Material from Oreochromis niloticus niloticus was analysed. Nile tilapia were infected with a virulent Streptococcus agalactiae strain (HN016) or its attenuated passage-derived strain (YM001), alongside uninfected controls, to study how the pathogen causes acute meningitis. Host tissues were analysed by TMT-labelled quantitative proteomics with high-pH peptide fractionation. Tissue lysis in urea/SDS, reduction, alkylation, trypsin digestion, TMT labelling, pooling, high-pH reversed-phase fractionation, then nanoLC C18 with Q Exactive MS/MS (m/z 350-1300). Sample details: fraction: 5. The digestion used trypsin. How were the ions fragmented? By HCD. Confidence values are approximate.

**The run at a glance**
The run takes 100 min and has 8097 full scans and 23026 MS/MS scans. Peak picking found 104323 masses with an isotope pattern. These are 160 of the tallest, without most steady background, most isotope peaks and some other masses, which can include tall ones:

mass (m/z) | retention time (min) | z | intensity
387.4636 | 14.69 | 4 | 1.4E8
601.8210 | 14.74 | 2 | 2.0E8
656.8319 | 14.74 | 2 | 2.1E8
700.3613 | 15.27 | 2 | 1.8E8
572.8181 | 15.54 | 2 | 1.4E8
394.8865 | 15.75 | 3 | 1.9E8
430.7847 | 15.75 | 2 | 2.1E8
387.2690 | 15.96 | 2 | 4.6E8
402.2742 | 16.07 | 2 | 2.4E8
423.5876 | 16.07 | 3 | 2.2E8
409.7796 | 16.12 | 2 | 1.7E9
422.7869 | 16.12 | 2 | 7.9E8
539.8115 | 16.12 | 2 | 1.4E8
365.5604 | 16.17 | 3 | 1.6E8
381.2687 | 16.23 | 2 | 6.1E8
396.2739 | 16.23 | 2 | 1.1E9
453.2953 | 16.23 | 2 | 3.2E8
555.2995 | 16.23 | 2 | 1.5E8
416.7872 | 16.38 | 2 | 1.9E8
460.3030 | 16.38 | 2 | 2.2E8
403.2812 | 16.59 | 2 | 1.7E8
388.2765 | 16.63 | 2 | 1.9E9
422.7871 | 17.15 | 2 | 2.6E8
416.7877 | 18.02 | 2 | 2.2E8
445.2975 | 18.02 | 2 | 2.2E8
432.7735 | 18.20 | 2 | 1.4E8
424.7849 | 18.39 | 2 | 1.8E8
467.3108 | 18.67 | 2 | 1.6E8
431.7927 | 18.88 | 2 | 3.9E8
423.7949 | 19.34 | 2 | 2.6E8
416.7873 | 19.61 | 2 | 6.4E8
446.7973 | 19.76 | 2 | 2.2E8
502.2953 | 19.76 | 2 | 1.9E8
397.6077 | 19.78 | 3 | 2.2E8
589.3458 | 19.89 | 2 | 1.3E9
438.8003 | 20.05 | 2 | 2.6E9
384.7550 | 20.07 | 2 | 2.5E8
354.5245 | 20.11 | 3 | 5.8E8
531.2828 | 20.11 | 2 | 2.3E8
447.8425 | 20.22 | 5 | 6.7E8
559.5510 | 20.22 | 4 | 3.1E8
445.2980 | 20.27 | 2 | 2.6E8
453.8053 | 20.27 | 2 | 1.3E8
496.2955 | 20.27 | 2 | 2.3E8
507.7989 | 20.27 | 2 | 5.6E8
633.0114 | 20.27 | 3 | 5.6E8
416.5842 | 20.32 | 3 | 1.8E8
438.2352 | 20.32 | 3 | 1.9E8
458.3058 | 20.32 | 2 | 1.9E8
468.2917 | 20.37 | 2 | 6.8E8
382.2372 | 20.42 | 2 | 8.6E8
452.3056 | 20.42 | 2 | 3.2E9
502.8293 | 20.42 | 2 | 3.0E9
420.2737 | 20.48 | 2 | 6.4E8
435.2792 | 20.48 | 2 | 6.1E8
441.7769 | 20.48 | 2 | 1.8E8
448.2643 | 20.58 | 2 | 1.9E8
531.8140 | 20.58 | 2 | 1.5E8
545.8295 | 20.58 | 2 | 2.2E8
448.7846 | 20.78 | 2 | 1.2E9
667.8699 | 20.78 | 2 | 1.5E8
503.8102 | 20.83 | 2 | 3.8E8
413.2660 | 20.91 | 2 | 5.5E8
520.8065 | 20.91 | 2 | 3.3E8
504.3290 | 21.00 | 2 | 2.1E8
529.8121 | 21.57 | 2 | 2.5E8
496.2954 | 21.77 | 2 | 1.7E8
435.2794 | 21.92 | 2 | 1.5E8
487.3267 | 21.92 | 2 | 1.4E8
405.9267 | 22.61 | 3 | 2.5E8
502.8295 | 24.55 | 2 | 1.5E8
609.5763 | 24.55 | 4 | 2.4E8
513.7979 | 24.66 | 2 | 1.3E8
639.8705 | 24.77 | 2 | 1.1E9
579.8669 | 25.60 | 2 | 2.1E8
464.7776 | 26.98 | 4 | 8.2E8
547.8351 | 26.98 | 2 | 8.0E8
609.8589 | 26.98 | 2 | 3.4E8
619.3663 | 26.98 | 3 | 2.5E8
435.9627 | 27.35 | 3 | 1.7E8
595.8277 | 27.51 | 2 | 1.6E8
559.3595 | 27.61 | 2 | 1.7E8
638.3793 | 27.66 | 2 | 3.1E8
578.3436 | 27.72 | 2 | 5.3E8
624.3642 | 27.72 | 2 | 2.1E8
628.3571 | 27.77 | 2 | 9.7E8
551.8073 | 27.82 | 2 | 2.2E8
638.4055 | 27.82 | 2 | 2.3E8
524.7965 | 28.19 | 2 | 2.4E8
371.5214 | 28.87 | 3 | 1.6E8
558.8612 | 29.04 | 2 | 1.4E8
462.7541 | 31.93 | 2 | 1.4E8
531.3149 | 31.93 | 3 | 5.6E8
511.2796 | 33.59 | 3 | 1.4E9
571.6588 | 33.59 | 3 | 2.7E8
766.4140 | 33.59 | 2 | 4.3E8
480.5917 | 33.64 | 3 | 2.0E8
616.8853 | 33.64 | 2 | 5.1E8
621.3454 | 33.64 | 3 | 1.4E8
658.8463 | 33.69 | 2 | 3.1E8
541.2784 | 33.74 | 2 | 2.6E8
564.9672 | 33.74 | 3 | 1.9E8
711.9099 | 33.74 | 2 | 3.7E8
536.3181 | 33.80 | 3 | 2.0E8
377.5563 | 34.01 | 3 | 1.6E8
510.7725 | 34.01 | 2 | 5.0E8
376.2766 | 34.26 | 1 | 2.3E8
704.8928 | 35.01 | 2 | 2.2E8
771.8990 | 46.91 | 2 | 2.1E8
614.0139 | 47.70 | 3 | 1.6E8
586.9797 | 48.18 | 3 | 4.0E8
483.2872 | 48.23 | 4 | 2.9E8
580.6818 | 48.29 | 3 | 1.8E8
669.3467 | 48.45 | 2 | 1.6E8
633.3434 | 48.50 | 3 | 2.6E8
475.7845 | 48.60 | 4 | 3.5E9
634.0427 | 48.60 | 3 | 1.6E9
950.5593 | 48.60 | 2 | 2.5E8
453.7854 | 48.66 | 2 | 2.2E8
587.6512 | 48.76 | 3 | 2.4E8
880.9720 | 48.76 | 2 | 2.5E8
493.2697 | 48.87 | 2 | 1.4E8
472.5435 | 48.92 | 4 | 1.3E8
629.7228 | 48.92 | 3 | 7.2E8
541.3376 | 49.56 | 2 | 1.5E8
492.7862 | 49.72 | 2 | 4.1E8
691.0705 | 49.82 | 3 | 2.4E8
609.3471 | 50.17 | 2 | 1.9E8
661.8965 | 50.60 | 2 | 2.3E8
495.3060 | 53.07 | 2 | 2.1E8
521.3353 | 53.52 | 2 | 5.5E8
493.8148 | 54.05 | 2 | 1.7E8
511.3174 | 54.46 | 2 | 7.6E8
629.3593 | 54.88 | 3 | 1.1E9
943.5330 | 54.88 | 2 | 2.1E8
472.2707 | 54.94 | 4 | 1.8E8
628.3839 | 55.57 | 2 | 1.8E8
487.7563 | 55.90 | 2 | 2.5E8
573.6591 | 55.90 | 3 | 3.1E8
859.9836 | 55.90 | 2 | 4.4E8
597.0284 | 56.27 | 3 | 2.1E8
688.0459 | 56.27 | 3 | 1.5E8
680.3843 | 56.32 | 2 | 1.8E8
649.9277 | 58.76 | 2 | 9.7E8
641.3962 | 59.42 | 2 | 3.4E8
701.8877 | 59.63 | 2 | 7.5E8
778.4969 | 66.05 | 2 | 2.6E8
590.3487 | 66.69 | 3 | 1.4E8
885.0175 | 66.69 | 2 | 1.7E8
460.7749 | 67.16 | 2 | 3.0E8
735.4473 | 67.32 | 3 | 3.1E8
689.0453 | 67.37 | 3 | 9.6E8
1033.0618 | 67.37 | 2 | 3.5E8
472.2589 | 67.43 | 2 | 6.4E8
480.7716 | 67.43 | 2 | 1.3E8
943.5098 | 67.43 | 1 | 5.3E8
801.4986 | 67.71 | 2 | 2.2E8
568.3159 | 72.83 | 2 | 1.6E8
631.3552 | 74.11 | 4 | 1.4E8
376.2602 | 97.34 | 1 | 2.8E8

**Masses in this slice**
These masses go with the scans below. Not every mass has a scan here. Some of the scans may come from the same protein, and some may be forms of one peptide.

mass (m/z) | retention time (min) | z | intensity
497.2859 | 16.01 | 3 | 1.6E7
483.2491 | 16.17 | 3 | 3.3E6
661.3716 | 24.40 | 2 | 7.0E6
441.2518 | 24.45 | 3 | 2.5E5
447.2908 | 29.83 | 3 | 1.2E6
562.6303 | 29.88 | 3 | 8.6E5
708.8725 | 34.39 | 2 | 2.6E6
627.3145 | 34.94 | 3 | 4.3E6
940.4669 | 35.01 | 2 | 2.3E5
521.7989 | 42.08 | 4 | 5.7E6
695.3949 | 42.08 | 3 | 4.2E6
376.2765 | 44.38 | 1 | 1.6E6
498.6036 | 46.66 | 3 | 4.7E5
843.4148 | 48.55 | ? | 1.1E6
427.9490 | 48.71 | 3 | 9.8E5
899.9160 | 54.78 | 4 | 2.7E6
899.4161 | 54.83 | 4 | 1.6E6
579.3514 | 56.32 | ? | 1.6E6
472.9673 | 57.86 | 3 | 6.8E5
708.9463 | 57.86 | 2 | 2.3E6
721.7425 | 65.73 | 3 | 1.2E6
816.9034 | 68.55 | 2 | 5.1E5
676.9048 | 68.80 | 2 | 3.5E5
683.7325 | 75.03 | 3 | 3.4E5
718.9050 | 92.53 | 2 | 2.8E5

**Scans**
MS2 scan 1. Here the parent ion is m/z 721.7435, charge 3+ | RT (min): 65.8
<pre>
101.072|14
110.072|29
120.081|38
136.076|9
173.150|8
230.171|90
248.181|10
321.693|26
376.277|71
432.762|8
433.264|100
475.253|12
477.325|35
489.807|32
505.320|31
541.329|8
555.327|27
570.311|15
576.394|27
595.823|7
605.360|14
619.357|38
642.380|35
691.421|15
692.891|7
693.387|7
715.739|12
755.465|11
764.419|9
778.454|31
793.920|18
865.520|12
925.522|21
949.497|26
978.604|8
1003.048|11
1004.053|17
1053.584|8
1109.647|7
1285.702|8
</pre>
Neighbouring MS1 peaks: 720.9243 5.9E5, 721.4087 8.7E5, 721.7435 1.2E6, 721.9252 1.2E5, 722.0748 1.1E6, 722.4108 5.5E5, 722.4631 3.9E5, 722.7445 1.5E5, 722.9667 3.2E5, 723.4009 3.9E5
Putative peptide: [TMT6plex]-YINSGAGGLAGAFIHEK[TMT6plex]
Probability correct: 0.90
Peak annotations:
376.277 y1
505.320 y2
642.380 y3
321.693 y3++
755.465 y4
764.419 b5
949.497 b8
715.739 parent-H2O+++
110.072 Imm-H
120.081 Imm-F
136.076 Imm-Y
230.171 intact tag
Apparently also in the isolation window: [TMT6plex]-K[TMT6plex]YDLMQFSDVTK[TMT6plex] (3+), giving y2 477.325, y3 576.394, y4 691.421, y5 778.454, b3 865.520, y6 925.522, b4 978.604, y7 1053.584, b5 1109.647

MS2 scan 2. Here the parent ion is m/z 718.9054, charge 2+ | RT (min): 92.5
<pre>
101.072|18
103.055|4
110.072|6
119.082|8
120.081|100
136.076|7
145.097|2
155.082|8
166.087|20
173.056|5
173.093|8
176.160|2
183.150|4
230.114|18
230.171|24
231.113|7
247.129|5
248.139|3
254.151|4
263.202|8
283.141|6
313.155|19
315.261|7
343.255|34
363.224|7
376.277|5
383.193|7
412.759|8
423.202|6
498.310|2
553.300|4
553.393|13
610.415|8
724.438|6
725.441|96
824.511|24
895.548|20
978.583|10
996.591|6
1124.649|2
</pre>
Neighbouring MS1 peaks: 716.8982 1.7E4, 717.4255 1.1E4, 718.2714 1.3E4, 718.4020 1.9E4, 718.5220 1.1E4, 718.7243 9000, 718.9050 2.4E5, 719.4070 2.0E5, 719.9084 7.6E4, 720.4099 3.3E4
Putative peptide: [TMT6plex]-LPIGDVATQFF
Probability correct: 0.99
Peak annotations:
166.087 y1
313.155 y2
343.255 b1
553.393 b3
610.415 b4
725.441 b5
824.511 b6
895.548 b7
996.591 b8
1124.649 b9
423.202 y3-H2O
978.583 b8-H2O
315.261 a1
145.097 int(AT-CO)
155.082 int(AT-H2O)
173.056 int(GD)
173.093 int(AT)
230.114 int(TQ)
383.193 int(PIGD)
553.300 int(PIGDVA)
101.072 Imm-Q
120.081 Imm-F
230.171 intact tag

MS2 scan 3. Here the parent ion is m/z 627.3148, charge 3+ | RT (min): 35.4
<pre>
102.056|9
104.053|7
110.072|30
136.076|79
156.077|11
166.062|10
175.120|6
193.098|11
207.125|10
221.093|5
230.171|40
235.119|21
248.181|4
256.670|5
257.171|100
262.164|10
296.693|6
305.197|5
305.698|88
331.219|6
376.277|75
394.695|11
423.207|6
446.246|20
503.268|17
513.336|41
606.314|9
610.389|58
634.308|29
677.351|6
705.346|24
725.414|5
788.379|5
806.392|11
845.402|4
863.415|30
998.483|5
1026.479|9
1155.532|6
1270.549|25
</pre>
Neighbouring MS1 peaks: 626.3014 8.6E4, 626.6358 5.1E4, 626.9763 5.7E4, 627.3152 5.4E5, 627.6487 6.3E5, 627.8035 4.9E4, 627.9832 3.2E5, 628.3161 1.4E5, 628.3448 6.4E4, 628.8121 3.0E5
Putative peptide: [TMT6plex]-TDGMATGYEDPHK[TMT6plex]
Probability correct: 0.99
Peak annotations:
376.277 y1
513.336 y2
257.171 y2++
610.389 y3
305.698 y3++
725.414 y4
331.219 b1
446.246 b2
503.268 b3
634.308 b4
705.346 b5
806.392 b6
863.415 b7
1026.479 b8
1155.532 b9
1270.549 b10
788.379 b6-H2O
845.402 b7-H2O
606.314 a4
677.351 a5
998.483 a8
193.098 int(GY-CO)
207.125 int(PH-CO)
221.093 int(GY)
235.119 int(PH)
102.056 Imm-E
104.053 Imm-M
110.072 Imm-H
136.076 Imm-Y
230.171 intact tag

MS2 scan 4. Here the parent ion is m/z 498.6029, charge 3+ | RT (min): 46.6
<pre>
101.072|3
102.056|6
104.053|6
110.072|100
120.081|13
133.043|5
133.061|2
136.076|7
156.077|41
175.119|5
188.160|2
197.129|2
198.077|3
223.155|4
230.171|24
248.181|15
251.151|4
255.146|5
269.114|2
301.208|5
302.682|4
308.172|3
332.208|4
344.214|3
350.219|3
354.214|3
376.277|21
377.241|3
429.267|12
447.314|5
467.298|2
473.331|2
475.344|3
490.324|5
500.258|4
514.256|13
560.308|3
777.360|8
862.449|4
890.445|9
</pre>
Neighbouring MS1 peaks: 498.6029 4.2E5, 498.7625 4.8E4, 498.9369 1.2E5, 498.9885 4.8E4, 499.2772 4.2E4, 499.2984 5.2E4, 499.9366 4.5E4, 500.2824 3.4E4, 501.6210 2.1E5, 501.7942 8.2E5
Putative peptide: no peptide assigned

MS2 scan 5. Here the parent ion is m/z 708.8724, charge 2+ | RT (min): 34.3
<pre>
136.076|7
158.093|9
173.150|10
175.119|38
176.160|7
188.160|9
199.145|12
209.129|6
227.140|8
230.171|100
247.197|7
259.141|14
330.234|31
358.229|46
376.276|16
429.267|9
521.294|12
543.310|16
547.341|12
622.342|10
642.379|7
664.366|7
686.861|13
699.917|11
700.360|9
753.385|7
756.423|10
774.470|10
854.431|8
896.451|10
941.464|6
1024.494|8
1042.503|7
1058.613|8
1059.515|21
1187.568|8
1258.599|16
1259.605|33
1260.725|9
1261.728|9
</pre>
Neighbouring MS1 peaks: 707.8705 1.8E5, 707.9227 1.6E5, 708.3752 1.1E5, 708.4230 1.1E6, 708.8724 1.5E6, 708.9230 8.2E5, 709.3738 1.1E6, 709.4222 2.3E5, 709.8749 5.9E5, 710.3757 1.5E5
Putative peptide: [TMT6plex]-QYTMTSTVTR
Probability correct: 0.99
Peak annotations:
175.119 y1
664.366 y6
896.451 y8
1059.515 y9
358.229 b1
521.294 b2
622.342 b3
753.385 b4
854.431 b5
941.464 b6
1042.503 b7
158.093 y1-NH3
259.141 y2-NH3
1024.494 b7-H2O
330.234 a1
700.360 parent-NH3++
136.076 Imm-Y
230.171 intact tag
Apparently also in the isolation window: [TMT6plex]-QANVNLGNK[TMT6plex] (2+), giving y1 376.276, b2 429.267, b3 543.310, y3 547.341, b4 642.379, b5 756.423, y5 774.470, y8 1058.613

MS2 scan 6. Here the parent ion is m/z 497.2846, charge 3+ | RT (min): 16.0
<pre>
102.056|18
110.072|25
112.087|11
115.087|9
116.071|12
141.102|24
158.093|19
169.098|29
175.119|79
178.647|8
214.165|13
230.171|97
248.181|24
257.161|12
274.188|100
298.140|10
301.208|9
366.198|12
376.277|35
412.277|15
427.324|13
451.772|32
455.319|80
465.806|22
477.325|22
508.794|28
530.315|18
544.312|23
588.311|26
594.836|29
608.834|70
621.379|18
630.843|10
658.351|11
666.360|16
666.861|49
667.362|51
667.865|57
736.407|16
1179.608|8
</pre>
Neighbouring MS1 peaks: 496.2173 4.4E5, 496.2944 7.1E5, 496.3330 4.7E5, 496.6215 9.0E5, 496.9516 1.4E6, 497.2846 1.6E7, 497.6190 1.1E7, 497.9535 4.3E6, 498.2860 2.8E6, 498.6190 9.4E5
Putative peptide: [TMT6plex]-AEK[TMT6plex]DNAEVR
Probability correct: 0.99
Peak annotations:
175.119 y1
274.188 y2
588.311 y5
301.208 b1
451.772 b4++
508.794 b5++
544.312 b6++
608.834 b7++
158.093 y1-NH3
257.161 y2-NH3
102.056 Imm-E
112.087 Imm-R-NH3
230.171 intact tag

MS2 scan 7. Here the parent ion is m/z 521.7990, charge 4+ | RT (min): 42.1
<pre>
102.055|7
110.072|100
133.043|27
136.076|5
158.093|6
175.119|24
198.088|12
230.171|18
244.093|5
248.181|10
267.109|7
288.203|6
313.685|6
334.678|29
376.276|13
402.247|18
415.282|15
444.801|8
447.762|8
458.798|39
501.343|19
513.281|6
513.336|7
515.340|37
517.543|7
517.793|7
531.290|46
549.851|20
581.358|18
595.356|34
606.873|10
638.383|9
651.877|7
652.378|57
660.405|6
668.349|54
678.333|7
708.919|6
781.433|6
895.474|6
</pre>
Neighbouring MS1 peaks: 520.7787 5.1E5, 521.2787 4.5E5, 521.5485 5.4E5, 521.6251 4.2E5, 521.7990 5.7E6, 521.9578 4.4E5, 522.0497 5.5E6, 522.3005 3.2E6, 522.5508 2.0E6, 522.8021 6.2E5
Putative peptide: [TMT6plex]-K[TMT6plex]LESLC[Carbamidomethyl]NIHENIR
Probability correct: 0.99
Peak annotations:
175.119 y1
288.203 y2
402.247 y3
531.290 y4
668.349 y5
334.678 y5++
781.433 y6
895.474 y7
415.282 b3++
458.798 b4++
515.340 b5++
595.356 b6++
652.378 b7++
708.919 b8++
158.093 y1-NH3
513.281 y4-H2O
517.543 parent-NH3++++
244.093 int(EN)
267.109 int(HE)
102.055 Imm-E
110.072 Imm-H
133.043 Imm-C(cam)
230.171 intact tag
517.793 parent-NH3++++ isotope

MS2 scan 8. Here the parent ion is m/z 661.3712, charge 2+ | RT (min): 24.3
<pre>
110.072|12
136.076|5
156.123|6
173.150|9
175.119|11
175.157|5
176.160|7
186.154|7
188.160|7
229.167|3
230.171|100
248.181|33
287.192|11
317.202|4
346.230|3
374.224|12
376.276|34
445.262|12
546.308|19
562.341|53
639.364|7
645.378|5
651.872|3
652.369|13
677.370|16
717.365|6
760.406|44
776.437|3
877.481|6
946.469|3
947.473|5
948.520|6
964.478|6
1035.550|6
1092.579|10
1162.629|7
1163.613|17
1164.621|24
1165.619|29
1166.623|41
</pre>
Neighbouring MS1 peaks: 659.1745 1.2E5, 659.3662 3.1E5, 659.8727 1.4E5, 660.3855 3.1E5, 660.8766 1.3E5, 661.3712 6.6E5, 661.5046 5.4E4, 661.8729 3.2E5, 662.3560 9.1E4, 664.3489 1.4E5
Putative peptide: [TMT6plex]-GSATVDGEK[TMT6plex]
Probability correct: 0.99
Peak annotations:
376.276 y1
562.341 y3
677.370 y4
776.437 y5
877.481 y6
948.520 y7
1035.550 y8
287.192 b1
374.224 b2
445.262 b3
546.308 b4
645.378 b5
760.406 b6
946.469 b8
346.230 a2
652.369 parent-H2O++
230.171 intact tag

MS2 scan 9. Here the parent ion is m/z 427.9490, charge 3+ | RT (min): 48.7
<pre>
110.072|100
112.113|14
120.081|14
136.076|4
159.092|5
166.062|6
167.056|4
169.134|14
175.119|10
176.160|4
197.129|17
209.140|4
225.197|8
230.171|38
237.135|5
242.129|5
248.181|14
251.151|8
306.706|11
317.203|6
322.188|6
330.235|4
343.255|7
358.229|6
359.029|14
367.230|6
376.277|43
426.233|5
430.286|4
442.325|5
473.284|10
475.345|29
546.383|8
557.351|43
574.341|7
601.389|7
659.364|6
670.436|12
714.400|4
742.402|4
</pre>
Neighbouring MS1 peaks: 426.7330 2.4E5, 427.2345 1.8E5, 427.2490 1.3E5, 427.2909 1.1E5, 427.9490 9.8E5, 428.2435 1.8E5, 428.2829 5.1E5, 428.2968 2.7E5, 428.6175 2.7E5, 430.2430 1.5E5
Putative peptide: no reliable match

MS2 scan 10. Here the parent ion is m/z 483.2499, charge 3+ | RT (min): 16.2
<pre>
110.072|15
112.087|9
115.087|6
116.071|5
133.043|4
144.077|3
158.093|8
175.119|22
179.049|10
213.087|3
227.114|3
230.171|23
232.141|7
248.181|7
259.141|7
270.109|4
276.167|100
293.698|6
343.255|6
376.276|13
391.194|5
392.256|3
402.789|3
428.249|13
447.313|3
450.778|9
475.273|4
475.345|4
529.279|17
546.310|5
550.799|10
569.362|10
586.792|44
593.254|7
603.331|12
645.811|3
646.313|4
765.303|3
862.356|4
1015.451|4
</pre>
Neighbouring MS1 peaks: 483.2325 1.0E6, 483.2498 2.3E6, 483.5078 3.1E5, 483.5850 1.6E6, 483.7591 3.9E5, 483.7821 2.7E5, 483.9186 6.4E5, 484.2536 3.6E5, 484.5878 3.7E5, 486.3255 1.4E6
Putative peptide: [TMT6plex]-ISRPGDSDDTR
Probability correct: 0.99
Peak annotations:
175.119 y1
276.167 y2
391.194 y3
593.254 y5
765.303 y7
862.356 y8
343.255 b1
293.698 b3++
428.249 b6++
529.279 b8++
586.792 b9++
158.093 y1-NH3
259.141 y2-NH3
569.362 b3-NH3
270.109 int(PGD)
112.087 Imm-R-NH3
230.171 intact tag

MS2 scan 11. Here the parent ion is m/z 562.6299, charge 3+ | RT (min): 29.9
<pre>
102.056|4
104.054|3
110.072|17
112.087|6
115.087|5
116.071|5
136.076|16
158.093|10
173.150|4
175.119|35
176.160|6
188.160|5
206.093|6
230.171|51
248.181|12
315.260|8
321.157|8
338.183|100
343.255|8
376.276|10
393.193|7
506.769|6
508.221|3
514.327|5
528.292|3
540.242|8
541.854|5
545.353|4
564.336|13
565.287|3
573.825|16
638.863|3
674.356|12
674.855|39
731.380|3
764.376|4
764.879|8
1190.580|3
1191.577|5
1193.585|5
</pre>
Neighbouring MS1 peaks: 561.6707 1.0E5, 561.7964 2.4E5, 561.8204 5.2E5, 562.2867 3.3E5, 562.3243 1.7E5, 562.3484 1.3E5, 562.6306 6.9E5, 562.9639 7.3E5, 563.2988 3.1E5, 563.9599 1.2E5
Putative peptide: [TMT6plex]-ISEDK[TMT6plex]N[Deamidated]SDYR
Probability correct: 0.99
Peak annotations:
175.119 y1
338.183 y2
540.242 y4
506.769 y6++
343.255 b1
674.356 b4
573.825 b6++
674.855 b8++
158.093 y1-NH3
321.157 y2-NH3
315.260 a1
102.056 Imm-E
112.087 Imm-R-NH3
136.076 Imm-Y
230.171 intact tag

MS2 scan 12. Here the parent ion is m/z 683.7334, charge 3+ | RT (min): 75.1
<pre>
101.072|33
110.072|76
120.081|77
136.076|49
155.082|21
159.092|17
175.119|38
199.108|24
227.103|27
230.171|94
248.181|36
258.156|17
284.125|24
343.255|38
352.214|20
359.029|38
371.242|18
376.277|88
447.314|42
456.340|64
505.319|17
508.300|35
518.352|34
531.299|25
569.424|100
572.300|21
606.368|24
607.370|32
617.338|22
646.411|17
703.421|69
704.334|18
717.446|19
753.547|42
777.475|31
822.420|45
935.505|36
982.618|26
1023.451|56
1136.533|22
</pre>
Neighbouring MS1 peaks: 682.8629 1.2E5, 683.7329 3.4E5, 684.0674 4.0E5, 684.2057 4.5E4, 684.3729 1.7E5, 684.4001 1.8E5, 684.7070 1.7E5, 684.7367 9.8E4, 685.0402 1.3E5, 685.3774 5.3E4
Putative peptide: [TMT6plex]-LIILAN[Deamidated]GGPEGLVHIM[Oxidation]R
Probability correct: 0.50
Peak annotations:
175.119 y1
572.300 y4
343.255 b1
456.340 b2
569.424 b3
753.547 b5
982.618 b8
258.156 y2-CH4SO
371.242 y3-CH4SO
508.300 y4-CH4SO
607.370 y5-CH4SO
777.475 y7-CH4SO
284.125 int(GPE)
110.072 Imm-H
230.171 intact tag

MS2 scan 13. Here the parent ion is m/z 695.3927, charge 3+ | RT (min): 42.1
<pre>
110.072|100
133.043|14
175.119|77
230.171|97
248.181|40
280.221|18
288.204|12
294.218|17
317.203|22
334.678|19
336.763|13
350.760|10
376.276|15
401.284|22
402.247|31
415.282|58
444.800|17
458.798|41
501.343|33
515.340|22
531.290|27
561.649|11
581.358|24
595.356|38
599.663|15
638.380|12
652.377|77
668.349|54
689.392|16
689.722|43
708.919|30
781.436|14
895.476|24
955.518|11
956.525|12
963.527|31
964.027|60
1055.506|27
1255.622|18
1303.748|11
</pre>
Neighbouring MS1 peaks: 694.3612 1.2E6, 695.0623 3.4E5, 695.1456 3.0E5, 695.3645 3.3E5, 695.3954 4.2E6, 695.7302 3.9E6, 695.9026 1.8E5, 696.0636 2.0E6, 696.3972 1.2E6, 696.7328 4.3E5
Same neutral mass as scan 7, at another charge and at about the same time. The peaks in common include that scan's y1, y2, y3, y4, y5, y5++, y6 and y7.
Putative peptide: [TMT6plex]-K[TMT6plex]LESLC[Carbamidomethyl]NIHENIR
Probability correct: 0.99
Peak annotations:
175.119 y1
288.204 y2
402.247 y3
531.290 y4
668.349 y5
334.678 y5++
781.436 y6
895.476 y7
1055.506 y8
1255.622 y10
294.218 b1++
350.760 b2++
415.282 b3++
458.798 b4++
515.340 b5++
595.356 b6++
1303.748 b7
652.377 b7++
708.919 b8++
689.392 parent-H2O+++
689.722 parent-NH3+++
110.072 Imm-H
133.043 Imm-C(cam)
230.171 intact tag

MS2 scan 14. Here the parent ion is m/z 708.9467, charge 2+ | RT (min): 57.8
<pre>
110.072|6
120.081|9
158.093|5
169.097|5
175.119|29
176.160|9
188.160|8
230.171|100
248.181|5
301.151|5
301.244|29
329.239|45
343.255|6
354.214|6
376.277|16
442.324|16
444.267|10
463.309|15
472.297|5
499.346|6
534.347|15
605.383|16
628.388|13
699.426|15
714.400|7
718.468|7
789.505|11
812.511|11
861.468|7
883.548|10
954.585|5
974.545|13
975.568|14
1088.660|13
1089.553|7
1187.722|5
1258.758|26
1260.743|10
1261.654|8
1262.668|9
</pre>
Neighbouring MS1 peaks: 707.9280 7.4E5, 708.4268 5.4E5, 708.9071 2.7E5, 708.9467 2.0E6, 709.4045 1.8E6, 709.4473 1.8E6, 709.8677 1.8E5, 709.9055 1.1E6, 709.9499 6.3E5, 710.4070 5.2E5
Putative peptide: [TMT6plex]-VLGEALAASK[TMT6plex]
Probability correct: 0.99
Peak annotations:
376.277 y1
463.309 y2
534.347 y3
605.383 y4
718.468 y5
789.505 y6
975.568 y8
1088.660 y9
329.239 b1
442.324 b2
499.346 b3
628.388 b4
699.426 b5
812.511 b6
883.548 b7
954.585 b8
301.244 a1
230.171 intact tag

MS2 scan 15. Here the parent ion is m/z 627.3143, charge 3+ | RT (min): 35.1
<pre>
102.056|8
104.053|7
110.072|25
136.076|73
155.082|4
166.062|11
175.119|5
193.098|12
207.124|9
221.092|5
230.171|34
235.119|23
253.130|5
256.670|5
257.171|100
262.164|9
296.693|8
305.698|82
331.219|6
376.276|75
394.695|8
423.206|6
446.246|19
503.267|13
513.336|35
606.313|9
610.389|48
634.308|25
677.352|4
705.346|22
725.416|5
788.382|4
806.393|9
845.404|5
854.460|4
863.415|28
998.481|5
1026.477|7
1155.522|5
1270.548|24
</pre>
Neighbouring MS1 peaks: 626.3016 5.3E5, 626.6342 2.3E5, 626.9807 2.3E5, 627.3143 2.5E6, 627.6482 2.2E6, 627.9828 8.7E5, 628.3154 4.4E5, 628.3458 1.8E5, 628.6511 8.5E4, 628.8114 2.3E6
The same precursor as scan 3 and at about the same time. Shared peaks include that scan's b9, b10, y1, y2, y2++, y3, y3++ and y4.
Putative peptide: [TMT6plex]-TDGMATGYEDPHK[TMT6plex]
Probability correct: 0.99
Peak annotations:
376.276 y1
513.336 y2
257.171 y2++
610.389 y3
305.698 y3++
725.416 y4
854.460 y5
331.219 b1
446.246 b2
503.267 b3
634.308 b4
705.346 b5
806.393 b6
863.415 b7
1026.477 b8
1155.522 b9
1270.548 b10
788.382 b6-H2O
845.404 b7-H2O
606.313 a4
677.352 a5
998.481 a8
193.098 int(GY-CO)
207.124 int(PH-CO)
221.092 int(GY)
235.119 int(PH)
102.056 Imm-E
104.053 Imm-M
110.072 Imm-H
136.076 Imm-Y
230.171 intact tag

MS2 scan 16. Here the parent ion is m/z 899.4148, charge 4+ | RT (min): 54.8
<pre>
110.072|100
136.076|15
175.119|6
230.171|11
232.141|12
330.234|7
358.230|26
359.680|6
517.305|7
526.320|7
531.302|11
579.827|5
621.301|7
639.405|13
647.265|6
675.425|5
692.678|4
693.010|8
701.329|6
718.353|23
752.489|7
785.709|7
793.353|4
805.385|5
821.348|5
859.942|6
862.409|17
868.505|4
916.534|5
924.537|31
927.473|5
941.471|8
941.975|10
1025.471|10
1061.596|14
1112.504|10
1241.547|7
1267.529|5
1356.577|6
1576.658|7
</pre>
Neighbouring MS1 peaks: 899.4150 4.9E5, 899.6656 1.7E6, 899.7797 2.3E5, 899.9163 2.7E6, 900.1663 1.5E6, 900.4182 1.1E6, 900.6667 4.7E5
Putative peptide: [TMT6plex]-QPALLGDHPPEYGGGYHGYDESYGSPPYEGR
Probability correct: 0.99
Peak annotations:
175.119 y1
232.141 y2
621.301 y5
718.353 y6
359.680 y6++
805.385 y7
862.409 y8
1025.471 y9
1112.504 y10
1241.547 y11
1356.577 y12
1576.658 y14
1267.529 y23++
358.230 b1
526.320 b3
639.405 b4
752.489 b5
924.537 b7
1061.596 b8
531.302 b8++
579.827 b9++
859.942 b15++
941.471 b16++
692.678 b18+++
701.329 y6-NH3
330.234 a1
110.072 Imm-H
136.076 Imm-Y
230.171 intact tag
693.010 b18+++ isotope
941.975 b16++ isotope

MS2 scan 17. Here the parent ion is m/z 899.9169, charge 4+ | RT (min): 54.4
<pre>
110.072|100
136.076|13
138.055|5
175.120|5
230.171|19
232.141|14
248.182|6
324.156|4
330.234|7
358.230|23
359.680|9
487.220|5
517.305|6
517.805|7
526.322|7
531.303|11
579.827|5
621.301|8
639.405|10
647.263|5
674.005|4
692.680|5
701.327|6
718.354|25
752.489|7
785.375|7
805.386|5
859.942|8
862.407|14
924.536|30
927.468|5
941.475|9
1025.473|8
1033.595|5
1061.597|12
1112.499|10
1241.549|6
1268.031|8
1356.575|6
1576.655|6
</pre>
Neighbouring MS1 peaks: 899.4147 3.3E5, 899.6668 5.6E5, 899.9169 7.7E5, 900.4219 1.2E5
Putative peptide: [TMT6plex]-QPALLGDHPPEYGGGYHGYDESYGSPPYEGR at M+2
Probability correct: 0.99
Peak annotations:
175.120 y1
232.141 y2
621.301 y5
718.354 y6
359.680 y6++
805.386 y7
862.407 y8
1025.473 y9
1112.499 y10
1241.549 y11
1356.575 y12
1576.655 y14
358.230 b1
526.322 b3
639.405 b4
752.489 b5
924.536 b7
1061.597 b8
531.303 b8++
579.827 b9++
859.942 b15++
941.475 b16++
692.680 b18+++
785.375 b20+++
701.327 y6-NH3
330.234 a1
1033.595 a8
324.156 int(PPE)
487.220 int(PPEY)
110.072 Imm-H
136.076 Imm-Y
230.171 intact tag

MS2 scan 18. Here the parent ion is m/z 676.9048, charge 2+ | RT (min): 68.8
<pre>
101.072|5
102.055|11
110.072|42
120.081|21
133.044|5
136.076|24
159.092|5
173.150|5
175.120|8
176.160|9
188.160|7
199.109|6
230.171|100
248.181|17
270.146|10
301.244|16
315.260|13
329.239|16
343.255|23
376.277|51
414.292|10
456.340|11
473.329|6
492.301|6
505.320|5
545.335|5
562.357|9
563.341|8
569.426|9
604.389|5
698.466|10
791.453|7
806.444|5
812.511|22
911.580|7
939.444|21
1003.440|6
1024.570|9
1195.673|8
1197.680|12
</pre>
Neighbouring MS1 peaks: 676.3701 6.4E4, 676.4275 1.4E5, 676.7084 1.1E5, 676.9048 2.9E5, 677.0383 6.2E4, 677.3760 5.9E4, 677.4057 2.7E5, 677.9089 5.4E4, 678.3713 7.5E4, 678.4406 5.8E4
Putative peptide: [TMT6plex]-VYADLWK[TMT6plex]
Probability correct: 0.98
Peak annotations:
376.277 y1
562.357 y2
1024.570 y6
329.239 b1
492.301 b2
563.341 b3
791.453 b5
545.335 b3-H2O
301.244 a1
136.076 Imm-Y
159.092 Imm-W
230.171 intact tag

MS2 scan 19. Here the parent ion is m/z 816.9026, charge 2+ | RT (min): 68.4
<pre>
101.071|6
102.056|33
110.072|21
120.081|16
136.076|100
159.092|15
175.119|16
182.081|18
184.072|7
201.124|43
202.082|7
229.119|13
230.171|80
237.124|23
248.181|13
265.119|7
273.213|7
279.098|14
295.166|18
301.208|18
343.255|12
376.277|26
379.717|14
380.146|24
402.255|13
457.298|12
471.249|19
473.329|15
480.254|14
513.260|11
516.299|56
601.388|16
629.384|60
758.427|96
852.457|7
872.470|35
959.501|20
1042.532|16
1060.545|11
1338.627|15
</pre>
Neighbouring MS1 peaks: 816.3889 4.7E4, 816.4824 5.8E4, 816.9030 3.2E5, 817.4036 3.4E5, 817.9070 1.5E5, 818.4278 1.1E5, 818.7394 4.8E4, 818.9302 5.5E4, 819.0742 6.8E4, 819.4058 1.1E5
Putative peptide: [TMT6plex]-ATNLENSTYDLY
Probability correct: 0.99
Peak annotations:
182.081 y1
295.166 y2
301.208 b1
402.255 b2
516.299 b3
629.384 b4
758.427 b5
872.470 b6
959.501 b7
1060.545 b8
1042.532 b8-H2O
273.213 a1
601.388 a4
184.072 int(NS-H2O)
201.124 int(DL-CO)
202.082 int(NS)
229.119 int(DL)
237.124 int(TY-CO)
265.119 int(TY)
279.098 int(YD)
380.146 int(TYD)
102.056 Imm-E
136.076 Imm-Y
230.171 intact tag

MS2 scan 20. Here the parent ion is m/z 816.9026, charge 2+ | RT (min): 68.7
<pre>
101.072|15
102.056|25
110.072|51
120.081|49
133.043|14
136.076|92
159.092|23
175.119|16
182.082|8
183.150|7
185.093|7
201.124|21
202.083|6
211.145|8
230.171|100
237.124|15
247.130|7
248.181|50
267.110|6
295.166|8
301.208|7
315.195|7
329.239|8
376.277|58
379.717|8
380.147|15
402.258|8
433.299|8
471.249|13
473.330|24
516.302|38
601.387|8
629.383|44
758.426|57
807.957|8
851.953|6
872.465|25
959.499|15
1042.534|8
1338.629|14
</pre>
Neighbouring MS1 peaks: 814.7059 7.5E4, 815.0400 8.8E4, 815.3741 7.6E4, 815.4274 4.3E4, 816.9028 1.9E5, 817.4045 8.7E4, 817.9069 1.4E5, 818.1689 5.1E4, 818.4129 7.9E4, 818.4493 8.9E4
Same precursor as scan 19 and at about the same time. Recurring here: scan 19's b2, b3, b4, b5, b6, b7, y1 and y2.
Putative peptide: [TMT6plex]-ATNLENSTYDLY
Probability correct: 0.99
Peak annotations:
182.082 y1
295.166 y2
301.208 b1
402.258 b2
516.302 b3
629.383 b4
758.426 b5
872.465 b6
959.499 b7
1338.629 b10
1042.534 b8-H2O
601.387 a4
380.147 int(TYD)
102.056 Imm-E
136.076 Imm-Y
230.171 intact tag

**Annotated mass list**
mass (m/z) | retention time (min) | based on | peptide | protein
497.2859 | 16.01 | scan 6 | [TMT6plex]-AEK[TMT6plex]DNAEVR | CCT7
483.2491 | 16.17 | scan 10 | [TMT6plex]-ISRPGDSDDTR | a variant or close relative of HNRNPL
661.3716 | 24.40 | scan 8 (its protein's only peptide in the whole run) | [TMT6plex]-GSATVDGEK[TMT6plex] | AHSA1 (rests on one peptide)
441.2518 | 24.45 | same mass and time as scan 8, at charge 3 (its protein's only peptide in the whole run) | [TMT6plex]-GSATVDGEK[TMT6plex] | AHSA1 (rests on one peptide)
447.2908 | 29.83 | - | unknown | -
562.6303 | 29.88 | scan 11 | [TMT6plex]-ISEDK[TMT6plex]N[Deamidated]SDYR | JUP
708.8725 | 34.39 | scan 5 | [TMT6plex]-QYTMTSTVTR | JUP
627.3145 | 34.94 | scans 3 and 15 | [TMT6plex]-TDGMATGYEDPHK[TMT6plex] | HNRNPL
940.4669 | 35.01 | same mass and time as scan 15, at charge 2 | [TMT6plex]-TDGMATGYEDPHK[TMT6plex] | HNRNPL
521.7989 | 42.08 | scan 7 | [TMT6plex]-K[TMT6plex]LESLC[Carbamidomethyl]NIHENIR | COPA
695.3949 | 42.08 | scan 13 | [TMT6plex]-K[TMT6plex]LESLC[Carbamidomethyl]NIHENIR | COPA
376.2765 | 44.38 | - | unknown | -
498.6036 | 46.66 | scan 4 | unknown | -
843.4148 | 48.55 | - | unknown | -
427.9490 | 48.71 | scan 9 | unknown | -
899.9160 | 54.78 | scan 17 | [TMT6plex]-QPALLGDHPPEYGGGYHGYDESYGSPPYEGR at M+2 | HNRNPL
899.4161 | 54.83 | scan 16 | [TMT6plex]-QPALLGDHPPEYGGGYHGYDESYGSPPYEGR | HNRNPL
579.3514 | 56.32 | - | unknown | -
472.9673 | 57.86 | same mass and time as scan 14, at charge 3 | [TMT6plex]-VLGEALAASK[TMT6plex] | KYNU
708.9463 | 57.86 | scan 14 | [TMT6plex]-VLGEALAASK[TMT6plex] | KYNU
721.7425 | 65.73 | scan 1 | [TMT6plex]-YINSGAGGLAGAFIHEK[TMT6plex] | KYNU
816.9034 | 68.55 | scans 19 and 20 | [TMT6plex]-ATNLENSTYDLY | COPA
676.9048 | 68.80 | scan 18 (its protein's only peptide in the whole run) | [TMT6plex]-VYADLWK[TMT6plex] | MEMO1 (rests on one peptide)
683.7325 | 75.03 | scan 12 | [TMT6plex]-LIILAN[Deamidated]GGPEGLVHIM[Oxidation]R (uncertain) | JUP, if the peptide is right
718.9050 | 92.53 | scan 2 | [TMT6plex]-LPIGDVATQFF | CCT7

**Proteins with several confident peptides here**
- Scans 1 and 14: 2 peptides of Kynureninase (KYNU, A0A669BMG9). These scans cover residues 296-312 and 472-481 of its 483 residues.
- Scans 2 and 6: 2 peptides of T-complex protein 1 subunit eta (CCT7, A0A669ES21). These scans cover residues 319-327 and 364-374 of its 617 residues.
- Scans 3, 10, 15, 16 and 17: 3 peptides of Heterogeneous nuclear ribonucleoprotein L (HNRNPL, A0A669BZE7) or of its close relatives.
- Scans 5 and 11: 2 peptides of Junction plakoglobin a (JUP, I3KRC8). These scans cover residues 48-57 and 640-649 of its 728 residues. Scan 12 may belong here too.
- Scans 7, 13, 19 and 20: 2 peptides of Coatomer subunit alpha (COPA, I3KDA2). These scans cover residues 383-394 and 517-529 of its 1222 residues.